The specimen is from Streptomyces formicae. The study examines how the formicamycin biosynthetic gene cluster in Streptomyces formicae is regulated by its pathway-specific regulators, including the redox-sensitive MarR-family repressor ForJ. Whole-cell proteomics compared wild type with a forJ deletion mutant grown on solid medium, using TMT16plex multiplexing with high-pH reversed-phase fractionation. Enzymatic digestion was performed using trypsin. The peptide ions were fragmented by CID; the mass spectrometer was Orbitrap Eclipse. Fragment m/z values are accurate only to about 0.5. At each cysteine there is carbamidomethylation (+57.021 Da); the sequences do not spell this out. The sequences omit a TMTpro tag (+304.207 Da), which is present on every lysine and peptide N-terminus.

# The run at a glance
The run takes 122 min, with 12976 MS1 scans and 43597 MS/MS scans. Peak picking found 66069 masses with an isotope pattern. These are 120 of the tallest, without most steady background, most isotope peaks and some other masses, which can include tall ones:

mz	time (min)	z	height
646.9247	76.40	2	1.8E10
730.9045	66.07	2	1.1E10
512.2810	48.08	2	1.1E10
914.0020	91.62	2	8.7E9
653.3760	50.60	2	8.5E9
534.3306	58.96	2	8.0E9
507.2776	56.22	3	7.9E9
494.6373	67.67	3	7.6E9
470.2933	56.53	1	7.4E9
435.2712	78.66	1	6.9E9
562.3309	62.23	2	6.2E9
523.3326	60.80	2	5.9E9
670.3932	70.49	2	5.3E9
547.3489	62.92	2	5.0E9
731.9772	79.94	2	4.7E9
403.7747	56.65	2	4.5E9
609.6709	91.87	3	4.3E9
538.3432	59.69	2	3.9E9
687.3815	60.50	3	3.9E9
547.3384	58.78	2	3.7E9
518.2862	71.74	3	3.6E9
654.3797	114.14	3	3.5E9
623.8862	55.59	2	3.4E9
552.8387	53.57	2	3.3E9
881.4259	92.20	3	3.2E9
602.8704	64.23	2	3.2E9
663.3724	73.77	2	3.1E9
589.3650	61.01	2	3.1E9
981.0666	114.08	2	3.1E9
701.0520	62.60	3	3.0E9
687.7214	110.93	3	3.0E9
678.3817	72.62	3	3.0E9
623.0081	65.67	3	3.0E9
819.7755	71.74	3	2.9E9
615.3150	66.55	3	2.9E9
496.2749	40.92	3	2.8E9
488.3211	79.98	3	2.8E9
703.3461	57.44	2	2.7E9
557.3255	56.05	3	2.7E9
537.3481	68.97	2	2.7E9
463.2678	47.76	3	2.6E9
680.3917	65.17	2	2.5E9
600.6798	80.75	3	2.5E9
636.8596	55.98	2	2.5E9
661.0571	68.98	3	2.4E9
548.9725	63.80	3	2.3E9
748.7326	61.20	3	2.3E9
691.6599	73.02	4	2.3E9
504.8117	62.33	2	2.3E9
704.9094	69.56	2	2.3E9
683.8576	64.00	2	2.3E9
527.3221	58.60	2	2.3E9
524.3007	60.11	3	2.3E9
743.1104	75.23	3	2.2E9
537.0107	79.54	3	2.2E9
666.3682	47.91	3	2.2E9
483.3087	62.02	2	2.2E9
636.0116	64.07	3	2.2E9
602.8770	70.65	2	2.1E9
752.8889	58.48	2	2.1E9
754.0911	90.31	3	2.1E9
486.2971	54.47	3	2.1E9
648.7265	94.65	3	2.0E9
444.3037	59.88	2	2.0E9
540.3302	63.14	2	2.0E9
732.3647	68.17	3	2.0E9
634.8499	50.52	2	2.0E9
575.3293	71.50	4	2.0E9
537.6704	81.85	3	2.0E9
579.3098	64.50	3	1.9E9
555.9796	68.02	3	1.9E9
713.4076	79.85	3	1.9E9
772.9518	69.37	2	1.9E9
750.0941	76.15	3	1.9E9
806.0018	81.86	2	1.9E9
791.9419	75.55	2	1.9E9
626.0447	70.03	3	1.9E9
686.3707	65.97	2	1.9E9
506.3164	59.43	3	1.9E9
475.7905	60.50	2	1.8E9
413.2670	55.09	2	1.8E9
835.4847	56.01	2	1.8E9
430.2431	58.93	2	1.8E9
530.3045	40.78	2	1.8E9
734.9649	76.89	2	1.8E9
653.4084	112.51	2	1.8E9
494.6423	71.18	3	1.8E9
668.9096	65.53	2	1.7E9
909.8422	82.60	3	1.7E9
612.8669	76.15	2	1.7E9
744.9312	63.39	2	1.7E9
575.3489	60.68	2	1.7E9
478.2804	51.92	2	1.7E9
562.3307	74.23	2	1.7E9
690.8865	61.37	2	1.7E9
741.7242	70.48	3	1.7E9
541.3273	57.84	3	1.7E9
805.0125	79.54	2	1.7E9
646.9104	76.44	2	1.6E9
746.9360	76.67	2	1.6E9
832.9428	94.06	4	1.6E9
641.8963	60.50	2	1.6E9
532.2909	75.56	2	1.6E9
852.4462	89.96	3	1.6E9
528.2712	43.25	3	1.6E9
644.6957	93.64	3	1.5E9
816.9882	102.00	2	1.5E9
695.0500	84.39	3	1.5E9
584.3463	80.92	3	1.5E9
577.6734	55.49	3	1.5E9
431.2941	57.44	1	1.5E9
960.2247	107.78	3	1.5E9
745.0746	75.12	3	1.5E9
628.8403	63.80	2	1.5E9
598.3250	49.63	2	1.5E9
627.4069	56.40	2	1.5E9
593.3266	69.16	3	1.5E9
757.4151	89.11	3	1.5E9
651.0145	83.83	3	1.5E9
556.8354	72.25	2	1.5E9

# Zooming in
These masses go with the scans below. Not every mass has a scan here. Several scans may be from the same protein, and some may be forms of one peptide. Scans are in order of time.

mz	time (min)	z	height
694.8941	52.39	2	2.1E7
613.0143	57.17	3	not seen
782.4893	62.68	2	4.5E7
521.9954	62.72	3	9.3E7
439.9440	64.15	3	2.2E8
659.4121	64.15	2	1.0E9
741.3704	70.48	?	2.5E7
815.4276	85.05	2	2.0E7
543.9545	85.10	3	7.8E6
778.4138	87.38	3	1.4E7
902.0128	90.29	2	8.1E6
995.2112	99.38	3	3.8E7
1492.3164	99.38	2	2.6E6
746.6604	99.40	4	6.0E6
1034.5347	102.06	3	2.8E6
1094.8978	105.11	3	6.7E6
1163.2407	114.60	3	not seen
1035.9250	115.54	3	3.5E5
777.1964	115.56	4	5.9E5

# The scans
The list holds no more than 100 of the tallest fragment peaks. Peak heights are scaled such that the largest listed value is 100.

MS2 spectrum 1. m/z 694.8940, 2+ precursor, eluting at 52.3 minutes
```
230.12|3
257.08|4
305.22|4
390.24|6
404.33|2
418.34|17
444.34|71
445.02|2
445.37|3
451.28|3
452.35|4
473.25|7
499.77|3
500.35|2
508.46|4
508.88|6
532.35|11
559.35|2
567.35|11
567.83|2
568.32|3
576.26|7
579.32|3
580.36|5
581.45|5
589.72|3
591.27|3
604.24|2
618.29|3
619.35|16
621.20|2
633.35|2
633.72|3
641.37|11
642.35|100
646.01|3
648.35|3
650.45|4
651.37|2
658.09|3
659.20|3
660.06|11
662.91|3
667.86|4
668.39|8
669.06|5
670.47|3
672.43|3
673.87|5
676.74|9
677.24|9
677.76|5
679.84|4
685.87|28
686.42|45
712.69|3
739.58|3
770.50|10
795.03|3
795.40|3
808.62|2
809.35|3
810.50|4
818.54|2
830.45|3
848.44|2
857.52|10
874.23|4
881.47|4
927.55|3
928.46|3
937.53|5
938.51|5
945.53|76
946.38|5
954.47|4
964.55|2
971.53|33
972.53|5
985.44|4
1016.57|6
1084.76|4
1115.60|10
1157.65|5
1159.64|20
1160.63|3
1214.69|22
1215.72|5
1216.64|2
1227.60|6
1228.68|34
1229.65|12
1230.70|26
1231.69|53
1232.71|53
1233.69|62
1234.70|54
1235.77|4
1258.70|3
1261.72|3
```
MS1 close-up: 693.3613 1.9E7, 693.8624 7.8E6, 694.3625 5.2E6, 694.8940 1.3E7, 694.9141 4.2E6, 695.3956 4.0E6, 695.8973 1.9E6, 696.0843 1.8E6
ID: LNSPNDAVVR
Confidence: very strong, 99%
Other contenders: none in contention
Protein: Gluconolactonase (KY5_7883c, A0A291QMF2)
Annotation:
- a1, 390.24
- b1, 418.34
- y4, 444.34
- b2, 532.35
- y5, 559.35
- b3, 619.35
- parent-H2O^2+, 685.87
- y7, 770.50
- b5, 830.45
- y8, 857.52
- b6-H2O, 927.55
- b6, 945.53
- b6 isotope, 946.38
- y9-NH3, 954.47
- y9, 971.53
- y9 isotope, 972.53
- b7, 1016.57
- b8, 1115.60
- b9, 1214.69
- b9 isotope, 1215.72

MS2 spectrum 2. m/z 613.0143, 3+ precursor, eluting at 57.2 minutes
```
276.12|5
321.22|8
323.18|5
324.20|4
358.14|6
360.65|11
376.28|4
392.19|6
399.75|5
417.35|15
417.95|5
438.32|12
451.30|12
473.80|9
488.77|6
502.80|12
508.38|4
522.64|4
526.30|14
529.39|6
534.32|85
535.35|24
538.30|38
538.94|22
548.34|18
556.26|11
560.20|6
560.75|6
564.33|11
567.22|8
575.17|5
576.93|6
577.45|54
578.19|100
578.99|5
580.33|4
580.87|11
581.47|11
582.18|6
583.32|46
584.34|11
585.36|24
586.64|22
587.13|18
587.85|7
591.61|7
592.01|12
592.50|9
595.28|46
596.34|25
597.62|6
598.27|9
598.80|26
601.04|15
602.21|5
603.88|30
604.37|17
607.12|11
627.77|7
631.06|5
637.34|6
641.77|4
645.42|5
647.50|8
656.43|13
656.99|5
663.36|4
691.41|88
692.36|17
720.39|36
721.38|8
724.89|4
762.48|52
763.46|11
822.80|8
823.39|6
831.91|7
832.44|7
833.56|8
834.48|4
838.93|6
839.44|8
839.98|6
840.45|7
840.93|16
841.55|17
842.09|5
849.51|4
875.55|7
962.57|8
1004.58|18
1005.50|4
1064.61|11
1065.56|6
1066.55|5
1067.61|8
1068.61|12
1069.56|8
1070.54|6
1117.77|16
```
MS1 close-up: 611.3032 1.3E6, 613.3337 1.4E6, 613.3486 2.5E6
ID: TAAVDIELHGHTIR
Confidence: very strong, 99%
Other contenders: none in contention
Protein: Putative cytochrome P450 hydroxylase (KY5_0913, A0A291Q2F7)
Annotation:
- y7^2+, 417.35
- b7^2+, 502.80
- y4, 526.30
- y9^2+, 538.30
- b3, 548.34
- y5, 583.32
- y5 isotope, 584.34
- parent-H2O^3+, 607.12
- y11^2+, 645.42
- b10^2+, 656.43
- y6, 720.39
- y6 isotope, 721.38
- b11^2+, 724.89
- b5, 762.48
- b5 isotope, 763.46
- y7, 833.56
- y7 isotope, 834.48
- b6, 875.55
- y8, 962.57
- b7, 1004.58
- b7 isotope, 1005.50
- b8, 1117.77

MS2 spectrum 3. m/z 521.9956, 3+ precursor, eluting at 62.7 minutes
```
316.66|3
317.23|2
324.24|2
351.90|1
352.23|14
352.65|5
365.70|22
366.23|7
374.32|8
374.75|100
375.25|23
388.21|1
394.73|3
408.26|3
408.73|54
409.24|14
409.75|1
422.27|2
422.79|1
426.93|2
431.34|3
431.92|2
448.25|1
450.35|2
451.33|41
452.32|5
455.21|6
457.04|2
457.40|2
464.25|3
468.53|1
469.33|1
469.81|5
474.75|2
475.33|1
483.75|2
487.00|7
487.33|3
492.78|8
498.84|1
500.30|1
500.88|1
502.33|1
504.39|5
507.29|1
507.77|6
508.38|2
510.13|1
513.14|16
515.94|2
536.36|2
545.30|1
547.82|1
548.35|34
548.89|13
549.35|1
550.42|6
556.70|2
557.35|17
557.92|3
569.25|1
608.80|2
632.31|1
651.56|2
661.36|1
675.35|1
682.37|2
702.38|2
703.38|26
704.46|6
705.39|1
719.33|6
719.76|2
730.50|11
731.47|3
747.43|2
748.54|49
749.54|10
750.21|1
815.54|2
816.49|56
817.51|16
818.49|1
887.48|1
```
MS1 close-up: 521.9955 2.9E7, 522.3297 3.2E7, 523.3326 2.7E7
ID: ANAAAIPTVK
Confidence: very strong, 99%
Other contenders: none in contention
Protein: SEC-C domain-containing protein (J4032_36130, A0ABY3WU31)
Annotation:
- b5^2+, 352.23
- y4^2+, 374.75
- b6^2+, 408.73
- y5^2+, 431.34
- y1, 451.33
- y1 isotope, 452.32
- b8^2+, 507.77
- b9-H2O^2+, 548.35
- y2, 550.42
- b9^2+, 557.35
- b5, 703.38
- b5 isotope, 704.46
- y4-H2O, 730.50
- y4, 748.54
- y4 isotope, 749.54
- b6, 816.49
- b6 isotope, 817.51

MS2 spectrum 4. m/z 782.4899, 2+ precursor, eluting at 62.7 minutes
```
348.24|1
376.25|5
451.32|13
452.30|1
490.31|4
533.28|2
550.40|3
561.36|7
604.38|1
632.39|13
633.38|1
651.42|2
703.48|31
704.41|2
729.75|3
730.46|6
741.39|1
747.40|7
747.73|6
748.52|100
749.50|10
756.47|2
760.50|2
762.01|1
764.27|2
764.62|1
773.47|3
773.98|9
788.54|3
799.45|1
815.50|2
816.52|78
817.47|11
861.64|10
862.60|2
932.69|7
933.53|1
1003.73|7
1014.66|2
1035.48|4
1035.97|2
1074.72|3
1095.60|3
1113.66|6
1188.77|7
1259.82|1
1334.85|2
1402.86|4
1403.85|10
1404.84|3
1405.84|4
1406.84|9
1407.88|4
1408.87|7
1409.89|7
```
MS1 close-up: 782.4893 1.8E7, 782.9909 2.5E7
The same neutral mass as scan 3, in a different charge state and at about the same time. Shared peaks include scan 3's b5, b6, y1, y2 and y4.
ID: ANAAAIPTVK
Confidence: very strong, 99%
Other contenders: none in contention
Protein: SEC-C domain-containing protein (J4032_36130, A0ABY3WU31)
Annotation:
- a1, 348.24
- b1, 376.25
- y1, 451.32
- y1 isotope, 452.30
- b2, 490.31
- y2, 550.40
- b3, 561.36
- b4, 632.39
- y3, 651.42
- b5, 703.48
- b5 isotope, 704.41
- y4-H2O, 730.46
- y4, 748.52
- y4 isotope, 749.50
- parent-H2O^2+, 773.47
- a6, 788.54
- b6-NH3, 799.45
- b6, 816.52
- b6 isotope, 817.47
- y5, 861.64
- y5 isotope, 862.60
- y6, 932.69
- y6 isotope, 933.53
- y7, 1003.73
- b8, 1014.66
- y8, 1074.72
- b9-H2O, 1095.60
- b9, 1113.66
- y9, 1188.77

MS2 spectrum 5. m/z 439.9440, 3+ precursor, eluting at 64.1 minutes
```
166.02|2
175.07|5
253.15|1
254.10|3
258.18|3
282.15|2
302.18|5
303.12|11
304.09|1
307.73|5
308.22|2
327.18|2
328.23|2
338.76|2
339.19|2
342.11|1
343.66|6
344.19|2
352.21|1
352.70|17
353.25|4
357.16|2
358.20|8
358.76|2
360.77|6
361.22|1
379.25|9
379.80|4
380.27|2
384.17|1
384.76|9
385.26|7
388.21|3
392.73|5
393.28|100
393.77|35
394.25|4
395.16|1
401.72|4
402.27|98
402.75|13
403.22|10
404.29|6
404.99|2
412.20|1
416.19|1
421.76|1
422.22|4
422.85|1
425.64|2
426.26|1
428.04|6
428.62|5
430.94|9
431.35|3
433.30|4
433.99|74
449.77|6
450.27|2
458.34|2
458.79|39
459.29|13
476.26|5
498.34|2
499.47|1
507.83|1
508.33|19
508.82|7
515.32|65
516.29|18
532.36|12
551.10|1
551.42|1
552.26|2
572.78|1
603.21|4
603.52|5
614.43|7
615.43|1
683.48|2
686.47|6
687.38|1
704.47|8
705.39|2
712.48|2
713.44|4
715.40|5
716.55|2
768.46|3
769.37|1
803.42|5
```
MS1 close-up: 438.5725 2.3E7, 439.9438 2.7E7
ID: GAVATVLVQR
Confidence: very strong, 99%
Other contenders: none in contention
Protein: Translation initiation factor IF-2 (infB, A0A291QGN2)
Annotation:
- y1, 175.07
- y2, 303.12
- y5^2+, 307.73
- b5^2+, 352.70
- y6^2+, 358.20
- y7-H2O^2+, 384.76
- b6-H2O^2+, 393.28
- y7^2+, 393.77
- y3, 402.27
- b2, 433.30
- parent-H2O^3+, 433.99
- b7^2+, 458.79
- b8^2+, 508.33
- y4, 515.32
- y4 isotope, 516.29
- b3, 532.36
- b4, 603.52
- y5, 614.43
- y5 isotope, 615.43
- b5-H2O, 686.47
- b5-H2O isotope, 687.38
- b5, 704.47
- b5 isotope, 705.39
- y6, 715.40
- y6 isotope, 716.55
- b6, 803.42

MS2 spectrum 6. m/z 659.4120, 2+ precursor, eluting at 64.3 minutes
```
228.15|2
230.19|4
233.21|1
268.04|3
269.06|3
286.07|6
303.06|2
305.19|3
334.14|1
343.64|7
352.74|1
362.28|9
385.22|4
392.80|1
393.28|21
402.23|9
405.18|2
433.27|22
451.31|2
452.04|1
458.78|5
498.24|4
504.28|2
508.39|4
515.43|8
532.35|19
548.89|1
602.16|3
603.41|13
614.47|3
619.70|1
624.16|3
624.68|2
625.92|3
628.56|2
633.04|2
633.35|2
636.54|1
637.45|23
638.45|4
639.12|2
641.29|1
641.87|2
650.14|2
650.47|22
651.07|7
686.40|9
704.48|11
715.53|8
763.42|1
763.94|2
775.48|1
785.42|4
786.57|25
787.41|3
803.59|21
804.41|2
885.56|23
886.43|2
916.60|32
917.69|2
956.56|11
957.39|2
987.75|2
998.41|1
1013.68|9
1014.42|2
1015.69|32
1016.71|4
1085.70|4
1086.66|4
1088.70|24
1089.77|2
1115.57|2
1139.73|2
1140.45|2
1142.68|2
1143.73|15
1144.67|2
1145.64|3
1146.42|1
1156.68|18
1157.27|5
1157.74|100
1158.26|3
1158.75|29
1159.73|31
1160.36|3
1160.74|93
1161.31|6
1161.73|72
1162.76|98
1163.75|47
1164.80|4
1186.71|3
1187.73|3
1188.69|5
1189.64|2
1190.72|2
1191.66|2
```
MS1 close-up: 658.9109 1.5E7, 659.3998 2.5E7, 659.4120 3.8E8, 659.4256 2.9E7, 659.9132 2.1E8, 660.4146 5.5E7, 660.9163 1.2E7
The same neutral mass as scan 5, at another charge and at about the same time. Shared peaks include scan 5's b3, b4, b5, b6, y3, y4, y5 and y6.
ID: GAVATVLVQR
Confidence: very strong, 99%
Other contenders: none in contention
Protein: Translation initiation factor IF-2 (infB, A0A291QGN2)
Annotation:
- y2-NH3, 286.07
- b1, 362.28
- y3, 402.23
- b2, 433.27
- y4-NH3, 498.24
- y4, 515.43
- b3, 532.35
- b4, 603.41
- y5, 614.47
- parent-H2O^2+, 650.47
- b5-H2O, 686.40
- b5, 704.48
- y6, 715.53
- b6-H2O, 785.42
- y7, 786.57
- y7 isotope, 787.41
- b6, 803.59
- b6 isotope, 804.41
- y8, 885.56
- y8 isotope, 886.43
- b7, 916.60
- b7 isotope, 917.69
- y9, 956.56
- y9 isotope, 957.39
- b8, 1015.69
- b8 isotope, 1016.71
- b9, 1143.73
- b9 isotope, 1144.67

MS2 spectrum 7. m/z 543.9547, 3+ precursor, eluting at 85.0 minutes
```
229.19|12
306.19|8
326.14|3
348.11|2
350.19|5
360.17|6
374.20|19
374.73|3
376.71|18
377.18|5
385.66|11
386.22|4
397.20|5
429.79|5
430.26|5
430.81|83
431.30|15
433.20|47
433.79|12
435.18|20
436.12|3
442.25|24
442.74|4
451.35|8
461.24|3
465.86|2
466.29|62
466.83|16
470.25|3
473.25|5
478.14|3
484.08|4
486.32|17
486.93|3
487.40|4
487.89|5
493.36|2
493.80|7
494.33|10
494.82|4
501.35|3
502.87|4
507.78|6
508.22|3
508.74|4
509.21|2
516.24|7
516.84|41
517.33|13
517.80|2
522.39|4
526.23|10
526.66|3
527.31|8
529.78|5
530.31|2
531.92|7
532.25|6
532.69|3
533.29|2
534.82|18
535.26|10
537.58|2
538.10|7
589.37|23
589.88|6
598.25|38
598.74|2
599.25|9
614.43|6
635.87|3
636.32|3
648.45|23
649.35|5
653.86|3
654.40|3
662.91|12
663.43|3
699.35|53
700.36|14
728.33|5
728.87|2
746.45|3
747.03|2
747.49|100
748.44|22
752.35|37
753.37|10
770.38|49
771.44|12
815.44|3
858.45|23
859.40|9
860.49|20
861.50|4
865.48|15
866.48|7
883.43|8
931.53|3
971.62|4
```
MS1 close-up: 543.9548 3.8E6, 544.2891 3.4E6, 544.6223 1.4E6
ID: IDDVIATYEMR
Confidence: very strong, 99%
Other contenders: none in contention
Protein: Translation initiation factor IF-2 (infB, A0A291QGN2)
Annotation:
- y2, 306.19
- y5^2+, 350.19
- y6-H2O^2+, 376.71
- y6^2+, 385.66
- b5^2+, 430.81
- y7-H2O^2+, 433.20
- y3, 435.18
- y3 isotope, 436.12
- y7^2+, 442.25
- b6^2+, 466.29
- b7^2+, 516.84
- b8-H2O^2+, 589.37
- y4, 598.25
- b3, 648.45
- b3 isotope, 649.35
- b9^2+, 662.91
- y5, 699.35
- y5 isotope, 700.36
- b4, 747.49
- b4 isotope, 748.44
- y6, 770.38
- y6 isotope, 771.44
- b5, 860.49
- b5 isotope, 861.50
- y7-H2O, 865.48
- y7, 883.43
- b6, 931.53

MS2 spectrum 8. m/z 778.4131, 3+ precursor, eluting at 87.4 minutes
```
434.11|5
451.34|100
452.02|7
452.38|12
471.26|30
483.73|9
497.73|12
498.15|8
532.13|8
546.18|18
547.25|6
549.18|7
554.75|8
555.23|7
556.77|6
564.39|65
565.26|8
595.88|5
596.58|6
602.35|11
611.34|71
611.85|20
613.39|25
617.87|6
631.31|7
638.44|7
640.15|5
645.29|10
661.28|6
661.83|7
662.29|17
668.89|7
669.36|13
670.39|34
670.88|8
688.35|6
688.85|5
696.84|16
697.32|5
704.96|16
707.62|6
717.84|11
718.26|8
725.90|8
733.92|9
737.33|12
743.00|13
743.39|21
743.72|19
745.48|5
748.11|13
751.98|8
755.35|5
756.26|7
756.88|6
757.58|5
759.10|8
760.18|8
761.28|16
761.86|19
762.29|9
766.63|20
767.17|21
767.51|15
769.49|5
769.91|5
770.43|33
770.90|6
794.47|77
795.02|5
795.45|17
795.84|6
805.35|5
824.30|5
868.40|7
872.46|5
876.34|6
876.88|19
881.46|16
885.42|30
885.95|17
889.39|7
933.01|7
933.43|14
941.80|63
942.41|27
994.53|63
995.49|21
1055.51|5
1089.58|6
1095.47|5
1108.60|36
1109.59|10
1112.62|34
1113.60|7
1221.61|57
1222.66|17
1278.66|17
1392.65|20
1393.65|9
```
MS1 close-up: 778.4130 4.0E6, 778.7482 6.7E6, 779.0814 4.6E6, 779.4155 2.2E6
ID: EGFEGGINLGNFN[+0.9840]DIK
Confidence: strong, 95%
Other contenders: none in contention
Protein: Translation initiation factor IF-2 (infB, A0A291QGN2)
Annotation:
- y1, 451.34
- y5^2+, 471.26
- b8^2+, 554.75
- y7^2+, 556.77
- y2, 564.39
- y2 isotope, 565.26
- b9-H2O^2+, 602.35
- b9^2+, 611.34
- y8^2+, 613.39
- b3, 638.44
- y9^2+, 670.39
- b11^2+, 696.84
- y11^2+, 755.35
- b12^2+, 770.43
- y4, 794.47
- b6, 881.46
- b14^2+, 885.42
- b7, 994.53
- b7 isotope, 995.49
- y6, 1055.51
- b8, 1108.60
- b8 isotope, 1109.59
- y7, 1112.62
- y7 isotope, 1113.60
- b9, 1221.61
- b9 isotope, 1222.66
- b10, 1278.66
- b11, 1392.65
- b11 isotope, 1393.65

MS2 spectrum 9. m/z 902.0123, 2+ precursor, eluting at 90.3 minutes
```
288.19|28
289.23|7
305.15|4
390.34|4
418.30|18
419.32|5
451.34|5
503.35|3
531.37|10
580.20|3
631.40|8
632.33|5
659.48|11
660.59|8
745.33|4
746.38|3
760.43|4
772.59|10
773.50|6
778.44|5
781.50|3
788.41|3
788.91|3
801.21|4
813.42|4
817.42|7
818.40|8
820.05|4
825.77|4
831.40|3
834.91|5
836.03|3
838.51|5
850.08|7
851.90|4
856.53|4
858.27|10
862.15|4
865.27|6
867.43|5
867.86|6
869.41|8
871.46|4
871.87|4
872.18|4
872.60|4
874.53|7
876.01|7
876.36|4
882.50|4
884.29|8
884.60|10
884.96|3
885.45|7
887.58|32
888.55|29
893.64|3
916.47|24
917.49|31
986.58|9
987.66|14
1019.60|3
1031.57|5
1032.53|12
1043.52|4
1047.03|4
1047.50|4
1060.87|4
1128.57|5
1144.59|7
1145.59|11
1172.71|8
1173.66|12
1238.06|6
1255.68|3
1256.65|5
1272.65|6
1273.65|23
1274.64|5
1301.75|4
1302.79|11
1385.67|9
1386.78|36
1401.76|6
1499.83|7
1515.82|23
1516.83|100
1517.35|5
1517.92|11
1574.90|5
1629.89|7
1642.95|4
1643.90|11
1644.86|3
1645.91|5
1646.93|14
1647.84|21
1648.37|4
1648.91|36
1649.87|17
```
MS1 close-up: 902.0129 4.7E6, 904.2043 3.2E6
ID: LLQLDVGEEVDIR
Confidence: very strong, 99%
Other contenders: none in contention
Protein: Translation initiation factor IF-2 (infB, A0A291QGN2)
Annotation:
- y2, 288.19
- a1, 390.34
- b1, 418.30
- b1 isotope, 419.32
- a2, 503.35
- b2, 531.37
- b3, 659.48
- y6, 760.43
- b4, 772.59
- b4 isotope, 773.50
- y7, 817.42
- b5, 887.58
- y8, 916.47
- b6, 986.58
- y9, 1031.57
- y10, 1144.59
- b8, 1172.71
- y11-NH3, 1255.68
- y11, 1272.65
- b9, 1301.75
- y12, 1385.67
- b11, 1515.82

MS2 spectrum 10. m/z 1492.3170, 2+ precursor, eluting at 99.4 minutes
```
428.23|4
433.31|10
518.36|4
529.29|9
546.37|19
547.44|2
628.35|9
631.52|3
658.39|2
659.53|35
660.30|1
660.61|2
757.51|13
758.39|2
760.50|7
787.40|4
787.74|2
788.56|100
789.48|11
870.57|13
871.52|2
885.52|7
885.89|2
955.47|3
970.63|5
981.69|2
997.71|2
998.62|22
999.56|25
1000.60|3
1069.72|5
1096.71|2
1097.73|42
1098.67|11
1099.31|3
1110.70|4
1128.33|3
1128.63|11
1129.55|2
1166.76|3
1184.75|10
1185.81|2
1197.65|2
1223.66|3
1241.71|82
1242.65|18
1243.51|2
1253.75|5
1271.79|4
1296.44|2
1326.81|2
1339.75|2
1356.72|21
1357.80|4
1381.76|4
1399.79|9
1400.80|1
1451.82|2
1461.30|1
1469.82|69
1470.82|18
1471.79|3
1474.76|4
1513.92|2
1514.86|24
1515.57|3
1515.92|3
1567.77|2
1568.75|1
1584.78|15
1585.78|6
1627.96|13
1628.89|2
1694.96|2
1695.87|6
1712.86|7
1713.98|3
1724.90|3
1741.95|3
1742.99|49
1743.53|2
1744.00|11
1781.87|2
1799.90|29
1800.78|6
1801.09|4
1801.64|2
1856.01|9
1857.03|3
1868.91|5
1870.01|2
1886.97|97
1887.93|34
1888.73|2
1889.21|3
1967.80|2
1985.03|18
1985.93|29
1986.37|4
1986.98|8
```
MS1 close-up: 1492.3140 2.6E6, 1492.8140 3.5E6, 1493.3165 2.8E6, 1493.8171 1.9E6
ID: QLLEPLVSSQDLDLEEIEVTPVGR
Confidence: very strong, 99%
Other contenders: none in contention
Protein: Ribosome maturation factor RimP (rimP, A0A291QH75)
Annotation:
- y4, 428.23
- b1, 433.31
- a2, 518.36
- y5 or b2-NH3, 529.29
- b2, 546.37
- b2 isotope, 547.44
- y6, 628.35
- a3, 631.52
- b3, 659.53
- y7, 757.51
- y7 isotope, 758.39
- a4, 760.50
- b4, 788.56
- b4 isotope, 789.48
- y8, 870.57
- y8 isotope, 871.52
- b5, 885.52
- a6, 970.63
- b6, 998.62
- y9, 999.56
- y9 isotope, 1000.60
- a7, 1069.72
- b7, 1097.73
- b7 isotope, 1098.67
- y10-H2O, 1110.70
- y10, 1128.63
- y10 isotope, 1129.55
- b8-H2O, 1166.76
- b8, 1184.75
- b8 isotope, 1185.81
- y11-H2O, 1223.66
- y11, 1241.71
- y11 isotope, 1242.65
- b9-H2O, 1253.75
- b9, 1271.79
- y12, 1356.72
- y12 isotope, 1357.80
- b10-H2O, 1381.76
- b10, 1399.79
- b10 isotope, 1400.80
- y13-H2O, 1451.82
- y13, 1469.82
- y13 isotope, 1470.82
- b11, 1514.86
- y14-NH3, 1567.77
- y14-NH3 isotope, 1568.75
- y14, 1584.78
- y14 isotope, 1585.78
- b12, 1627.96
- b12 isotope, 1628.89
- y15-NH3, 1695.87
- y15, 1712.86
- y15 isotope, 1713.98
- b13-H2O, 1724.90
- b13, 1742.99
- y16-H2O, 1781.87
- y16, 1799.90
- y16 isotope, 1800.78
- b14, 1856.01
- b14 isotope, 1857.03
- y17-H2O, 1868.91
- y17, 1886.97
- y17 isotope, 1887.93
- b15, 1985.03
- y18, 1985.93

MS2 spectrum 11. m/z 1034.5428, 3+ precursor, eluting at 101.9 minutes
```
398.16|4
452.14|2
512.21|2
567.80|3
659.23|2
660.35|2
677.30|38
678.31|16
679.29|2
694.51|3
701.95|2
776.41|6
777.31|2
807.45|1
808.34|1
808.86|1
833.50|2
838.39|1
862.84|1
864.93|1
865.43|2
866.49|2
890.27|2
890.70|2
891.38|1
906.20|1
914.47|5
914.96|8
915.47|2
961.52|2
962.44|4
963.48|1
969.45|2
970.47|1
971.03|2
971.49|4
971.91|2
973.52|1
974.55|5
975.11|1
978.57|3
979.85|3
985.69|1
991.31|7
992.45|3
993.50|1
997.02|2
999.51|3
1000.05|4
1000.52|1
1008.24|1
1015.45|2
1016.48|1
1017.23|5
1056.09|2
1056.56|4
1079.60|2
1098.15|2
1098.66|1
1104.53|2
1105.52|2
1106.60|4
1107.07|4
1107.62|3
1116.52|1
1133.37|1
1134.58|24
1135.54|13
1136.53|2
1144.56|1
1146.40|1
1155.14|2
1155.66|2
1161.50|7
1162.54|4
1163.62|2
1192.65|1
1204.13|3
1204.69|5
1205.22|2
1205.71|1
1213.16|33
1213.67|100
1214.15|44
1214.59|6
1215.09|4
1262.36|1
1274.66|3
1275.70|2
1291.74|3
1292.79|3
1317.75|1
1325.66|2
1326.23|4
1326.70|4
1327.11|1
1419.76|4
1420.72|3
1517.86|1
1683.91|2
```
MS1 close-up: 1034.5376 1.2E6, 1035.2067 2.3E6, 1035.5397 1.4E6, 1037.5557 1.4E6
ID: GENVEEATPSTPVLVLGLTNVPGAGDNF
Confidence: strong, 90%
Other contenders: none in contention
Protein: Translation initiation factor IF-2 (infB, A0A291QGN2)
Annotation:
- y7-H2O, 659.23
- y7, 677.30
- y7 isotope, 678.31
- y8, 776.41
- y8 isotope, 777.31
- b15^2+, 914.47
- b6, 962.44
- b6 isotope, 963.48
- b16^2+, 971.03
- b17^2+, 999.51
- b8, 1134.58
- b8 isotope, 1135.54
- y12, 1161.50
- y12 isotope, 1162.54
- b21-H2O^2+, 1204.13
- b21^2+, 1213.16
- y13, 1274.66
- y13 isotope, 1275.70
- b11, 1419.76
- b11 isotope, 1420.72

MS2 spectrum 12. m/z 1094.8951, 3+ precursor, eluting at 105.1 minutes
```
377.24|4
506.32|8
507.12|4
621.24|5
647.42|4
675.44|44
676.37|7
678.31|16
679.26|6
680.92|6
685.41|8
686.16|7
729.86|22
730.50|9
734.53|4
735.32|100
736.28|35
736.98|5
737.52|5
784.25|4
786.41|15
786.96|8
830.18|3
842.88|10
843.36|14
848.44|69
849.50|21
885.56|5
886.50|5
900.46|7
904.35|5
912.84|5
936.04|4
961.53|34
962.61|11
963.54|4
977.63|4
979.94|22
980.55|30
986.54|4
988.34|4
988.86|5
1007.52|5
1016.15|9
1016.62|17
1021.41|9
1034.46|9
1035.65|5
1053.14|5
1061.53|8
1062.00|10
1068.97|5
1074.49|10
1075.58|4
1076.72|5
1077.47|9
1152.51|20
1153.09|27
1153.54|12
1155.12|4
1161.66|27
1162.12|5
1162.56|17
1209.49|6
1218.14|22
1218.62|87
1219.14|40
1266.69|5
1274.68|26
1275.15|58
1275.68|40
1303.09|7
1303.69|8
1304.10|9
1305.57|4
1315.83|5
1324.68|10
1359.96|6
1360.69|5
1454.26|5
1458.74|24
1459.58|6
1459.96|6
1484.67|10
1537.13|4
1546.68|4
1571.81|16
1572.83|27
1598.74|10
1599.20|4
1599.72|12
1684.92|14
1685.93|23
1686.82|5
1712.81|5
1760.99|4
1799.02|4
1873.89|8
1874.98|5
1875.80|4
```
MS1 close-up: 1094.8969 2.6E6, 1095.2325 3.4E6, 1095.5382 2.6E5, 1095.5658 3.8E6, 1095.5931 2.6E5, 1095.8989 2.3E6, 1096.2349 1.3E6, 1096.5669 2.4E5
ID: VDGVPLTDEEVILNCYSLILGGDETTR
Confidence: very strong, 99%
Other contenders: none in contention
Protein: Putative cytochrome P450 hydroxylase (KY5_0913, A0A291Q2F7)
Annotation:
- y3, 377.24
- y4, 506.32
- y5, 621.24
- a4, 647.42
- b4, 675.44
- b4 isotope, 676.37
- y6, 678.31
- y6 isotope, 679.26
- b11^2+, 729.86
- y7, 735.32
- y7 isotope, 736.28
- b12^2+, 786.41
- b13^2+, 843.36
- y8, 848.44
- y8 isotope, 849.50
- b6, 885.56
- y9, 961.53
- b15^2+, 979.94
- b7, 986.54
- b16^2+, 1062.00
- y10, 1074.49
- y10 isotope, 1075.58
- b18-H2O^2+ or b18-NH3^2+, 1153.09
- y11, 1161.66
- b19^2+, 1218.62
- b20^2+, 1275.15
- y12, 1324.68
- b11, 1458.74
- b11 isotope, 1459.58
- y13, 1484.67
- b12, 1571.81
- y14, 1598.74
- b13, 1684.92
- b14, 1799.02

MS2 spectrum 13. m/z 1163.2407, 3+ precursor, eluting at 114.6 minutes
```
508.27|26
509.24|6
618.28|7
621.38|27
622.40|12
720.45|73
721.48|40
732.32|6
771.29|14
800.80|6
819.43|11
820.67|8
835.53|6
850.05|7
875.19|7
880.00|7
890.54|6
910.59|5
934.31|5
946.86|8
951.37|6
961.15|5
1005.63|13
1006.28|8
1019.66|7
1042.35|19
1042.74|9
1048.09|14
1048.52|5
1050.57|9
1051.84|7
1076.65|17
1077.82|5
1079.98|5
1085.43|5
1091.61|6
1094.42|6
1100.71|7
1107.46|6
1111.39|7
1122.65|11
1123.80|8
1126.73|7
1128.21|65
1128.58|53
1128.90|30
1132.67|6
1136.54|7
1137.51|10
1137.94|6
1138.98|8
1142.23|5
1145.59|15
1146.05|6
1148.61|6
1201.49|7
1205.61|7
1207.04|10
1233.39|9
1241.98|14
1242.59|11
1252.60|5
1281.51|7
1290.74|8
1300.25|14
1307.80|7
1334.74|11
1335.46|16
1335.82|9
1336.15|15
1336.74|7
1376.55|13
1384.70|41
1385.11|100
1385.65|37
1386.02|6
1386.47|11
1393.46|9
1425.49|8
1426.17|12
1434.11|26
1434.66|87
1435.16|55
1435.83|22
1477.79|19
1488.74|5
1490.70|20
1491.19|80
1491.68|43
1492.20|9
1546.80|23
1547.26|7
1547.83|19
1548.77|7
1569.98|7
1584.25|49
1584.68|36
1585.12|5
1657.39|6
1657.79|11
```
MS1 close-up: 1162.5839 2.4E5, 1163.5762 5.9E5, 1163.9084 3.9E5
ID: EAIEQATGTELVDEEYDDVADAVVLWFR
Confidence: strong, 90%
Other contenders: none in contention
Protein: DUF3052 domain-containing protein (KY5_2446c, A0A291Q7R5)
Annotation:
- y3, 508.27
- y3 isotope, 509.24
- b3, 618.28
- y4, 621.38
- y4 isotope, 622.40
- y5, 720.45
- y5 isotope, 721.48
- y6, 819.43
- y7, 890.54
- y8, 1005.63
- b16^2+, 1042.35
- y9, 1076.65
- y9 isotope, 1077.82
- y19^2+, 1142.23
- b9, 1205.61
- b19^2+, 1207.04
- b20^2+, 1241.98
- y11, 1290.74
- b10, 1334.74
- b22^2+, 1335.46
- b23^2+, 1385.11
- b24^2+, 1434.66
- b25^2+, 1491.19
- b12, 1546.80
- b26^2+, 1584.25
- b27^2+, 1657.79

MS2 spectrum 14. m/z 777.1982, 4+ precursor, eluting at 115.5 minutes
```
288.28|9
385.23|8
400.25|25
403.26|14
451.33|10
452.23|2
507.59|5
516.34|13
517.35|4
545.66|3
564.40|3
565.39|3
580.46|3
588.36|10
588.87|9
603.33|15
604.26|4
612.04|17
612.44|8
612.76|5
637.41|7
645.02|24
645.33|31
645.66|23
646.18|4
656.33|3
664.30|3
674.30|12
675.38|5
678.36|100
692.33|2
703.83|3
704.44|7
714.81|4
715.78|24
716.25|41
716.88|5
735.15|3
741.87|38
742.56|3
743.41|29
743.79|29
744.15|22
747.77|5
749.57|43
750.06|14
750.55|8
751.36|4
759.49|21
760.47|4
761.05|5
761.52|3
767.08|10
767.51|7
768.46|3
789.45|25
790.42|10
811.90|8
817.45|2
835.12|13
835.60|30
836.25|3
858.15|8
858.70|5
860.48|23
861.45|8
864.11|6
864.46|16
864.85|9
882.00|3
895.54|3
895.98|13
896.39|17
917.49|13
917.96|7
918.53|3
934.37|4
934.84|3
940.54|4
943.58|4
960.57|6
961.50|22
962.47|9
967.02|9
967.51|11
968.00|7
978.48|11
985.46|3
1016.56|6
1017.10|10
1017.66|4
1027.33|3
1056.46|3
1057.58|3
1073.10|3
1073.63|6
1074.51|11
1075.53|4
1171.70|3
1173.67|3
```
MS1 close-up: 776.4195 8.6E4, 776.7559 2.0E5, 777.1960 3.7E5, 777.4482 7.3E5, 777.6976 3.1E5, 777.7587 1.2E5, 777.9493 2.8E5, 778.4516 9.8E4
ID: KGENIEQLLEAVVLTADASLDLR
Confidence: very strong, 99%
Other contenders: none in contention
Protein: Translation initiation factor IF-2 (infB, A0A291QGN2)
Annotation:
- y2, 288.28
- y3-H2O, 385.23
- y3, 403.26
- y4, 516.34
- y4 isotope, 517.35
- y5, 603.33
- y5 isotope, 604.26
- y6, 674.30
- y6 isotope, 675.38
- y7, 789.45
- y7 isotope, 790.42
- y8, 860.48
- y8 isotope, 861.45
- b11^2+, 917.49
- y9, 961.50
- y9 isotope, 962.47
- b12^2+, 967.02
- y18^2+, 978.48
- y10-NH3, 1057.58
- y10, 1074.51
- y10 isotope, 1075.53
- y11, 1173.67

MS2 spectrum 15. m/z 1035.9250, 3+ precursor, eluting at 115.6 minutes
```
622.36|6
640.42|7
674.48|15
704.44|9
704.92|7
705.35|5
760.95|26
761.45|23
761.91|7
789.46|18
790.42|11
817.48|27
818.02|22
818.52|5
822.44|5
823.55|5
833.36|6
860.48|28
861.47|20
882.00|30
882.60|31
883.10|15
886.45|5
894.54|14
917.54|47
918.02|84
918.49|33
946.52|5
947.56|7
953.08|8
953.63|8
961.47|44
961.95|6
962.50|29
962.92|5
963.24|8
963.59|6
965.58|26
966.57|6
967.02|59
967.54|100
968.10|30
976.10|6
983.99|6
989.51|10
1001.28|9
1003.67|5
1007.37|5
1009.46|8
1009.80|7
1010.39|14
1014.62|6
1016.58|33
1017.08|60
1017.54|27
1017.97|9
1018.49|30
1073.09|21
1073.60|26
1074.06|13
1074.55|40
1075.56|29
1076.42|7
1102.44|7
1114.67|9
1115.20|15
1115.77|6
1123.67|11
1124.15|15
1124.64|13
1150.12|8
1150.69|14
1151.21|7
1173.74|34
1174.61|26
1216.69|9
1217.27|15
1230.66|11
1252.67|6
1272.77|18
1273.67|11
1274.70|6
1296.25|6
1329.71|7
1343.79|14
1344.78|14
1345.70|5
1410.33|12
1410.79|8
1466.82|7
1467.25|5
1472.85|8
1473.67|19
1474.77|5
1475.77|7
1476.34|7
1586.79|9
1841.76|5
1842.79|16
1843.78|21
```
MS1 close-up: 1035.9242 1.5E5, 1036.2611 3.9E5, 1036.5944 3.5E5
Same neutral mass as scan 14, at another charge and at about the same time. The peaks in common include scan 14's y6, y7, y8, y9, y10 and y11.
ID: KGENIEQLLEAVVLTADASLDLR
Confidence: very strong, 99%
Other contenders: none in contention
Protein: Translation initiation factor IF-2 (infB, A0A291QGN2)
Annotation:
- b6^2+, 640.42
- y6, 674.48
- b7^2+, 704.44
- b8^2+, 760.95
- y7, 789.46
- y7 isotope, 790.42
- b9^2+, 817.48
- y8, 860.48
- b10^2+, 882.00
- b11^2+, 918.02
- y9, 961.47
- b12^2+, 967.54
- b13^2+, 1017.08
- b14^2+, 1073.60
- y10, 1074.55
- y10 isotope, 1075.56
- b15-H2O^2+, 1114.67
- b15^2+, 1124.15
- b5, 1150.69
- y11, 1173.74
- y11 isotope, 1174.61
- b17^2+, 1216.69
- y12, 1272.77
- y12 isotope, 1273.67
- y13, 1343.79
- y13 isotope, 1344.78
- y14, 1472.85

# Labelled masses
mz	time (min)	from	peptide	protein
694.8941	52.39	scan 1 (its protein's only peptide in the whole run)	LNSPNDAVVR	Gluconolactonase (A0A291QMF2) (rests on one peptide)
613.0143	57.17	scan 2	TAAVDIELHGHTIR	Putative cytochrome P450 hydroxylase (A0A291Q2F7)
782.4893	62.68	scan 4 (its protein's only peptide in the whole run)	ANAAAIPTVK	SEC-C domain-containing protein (A0ABY3WU31) (rests on one peptide)
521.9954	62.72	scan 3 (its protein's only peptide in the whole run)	ANAAAIPTVK	SEC-C domain-containing protein (A0ABY3WU31) (rests on one peptide)
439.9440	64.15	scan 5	GAVATVLVQR	infB
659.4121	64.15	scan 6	GAVATVLVQR	infB
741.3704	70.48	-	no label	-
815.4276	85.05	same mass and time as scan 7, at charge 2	IDDVIATYEMR	infB
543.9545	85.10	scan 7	IDDVIATYEMR	infB
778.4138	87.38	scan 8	EGFEGGINLGNFN[+0.9840]DIK	infB
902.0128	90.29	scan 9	LLQLDVGEEVDIR	infB
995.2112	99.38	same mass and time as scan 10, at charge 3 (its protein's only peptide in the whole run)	QLLEPLVSSQDLDLEEIEVTPVGR	rimP (rests on one peptide)
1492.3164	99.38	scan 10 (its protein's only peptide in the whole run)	QLLEPLVSSQDLDLEEIEVTPVGR	rimP (rests on one peptide)
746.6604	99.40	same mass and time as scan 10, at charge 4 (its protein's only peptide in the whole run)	QLLEPLVSSQDLDLEEIEVTPVGR	rimP (rests on one peptide)
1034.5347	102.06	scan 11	GENVEEATPSTPVLVLGLTNVPGAGDNF	infB
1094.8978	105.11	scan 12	VDGVPLTDEEVILNCYSLILGGDETTR	Putative cytochrome P450 hydroxylase (A0A291Q2F7)
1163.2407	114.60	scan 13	EAIEQATGTELVDEEYDDVADAVVLWFR	DUF3052 domain-containing protein (A0A291Q7R5)
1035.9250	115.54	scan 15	KGENIEQLLEAVVLTADASLDLR	infB
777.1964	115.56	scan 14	KGENIEQLLEAVVLTADASLDLR	infB

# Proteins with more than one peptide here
- Scans 2 and 12: 2 peptides of Putative cytochrome P450 hydroxylase (KY5_0913, A0A291Q2F7). These scans cover residues 228-254 and 301-314 of its 420 residues.
- Scans 5, 6, 7, 8, 9, 11, 14 and 15: 6 peptides of Translation initiation factor IF-2 (infB, A0A291QGN2). These scans cover residues 258-280, 301-310, 336-363, 431-443 and 582-608 of its 613 residues.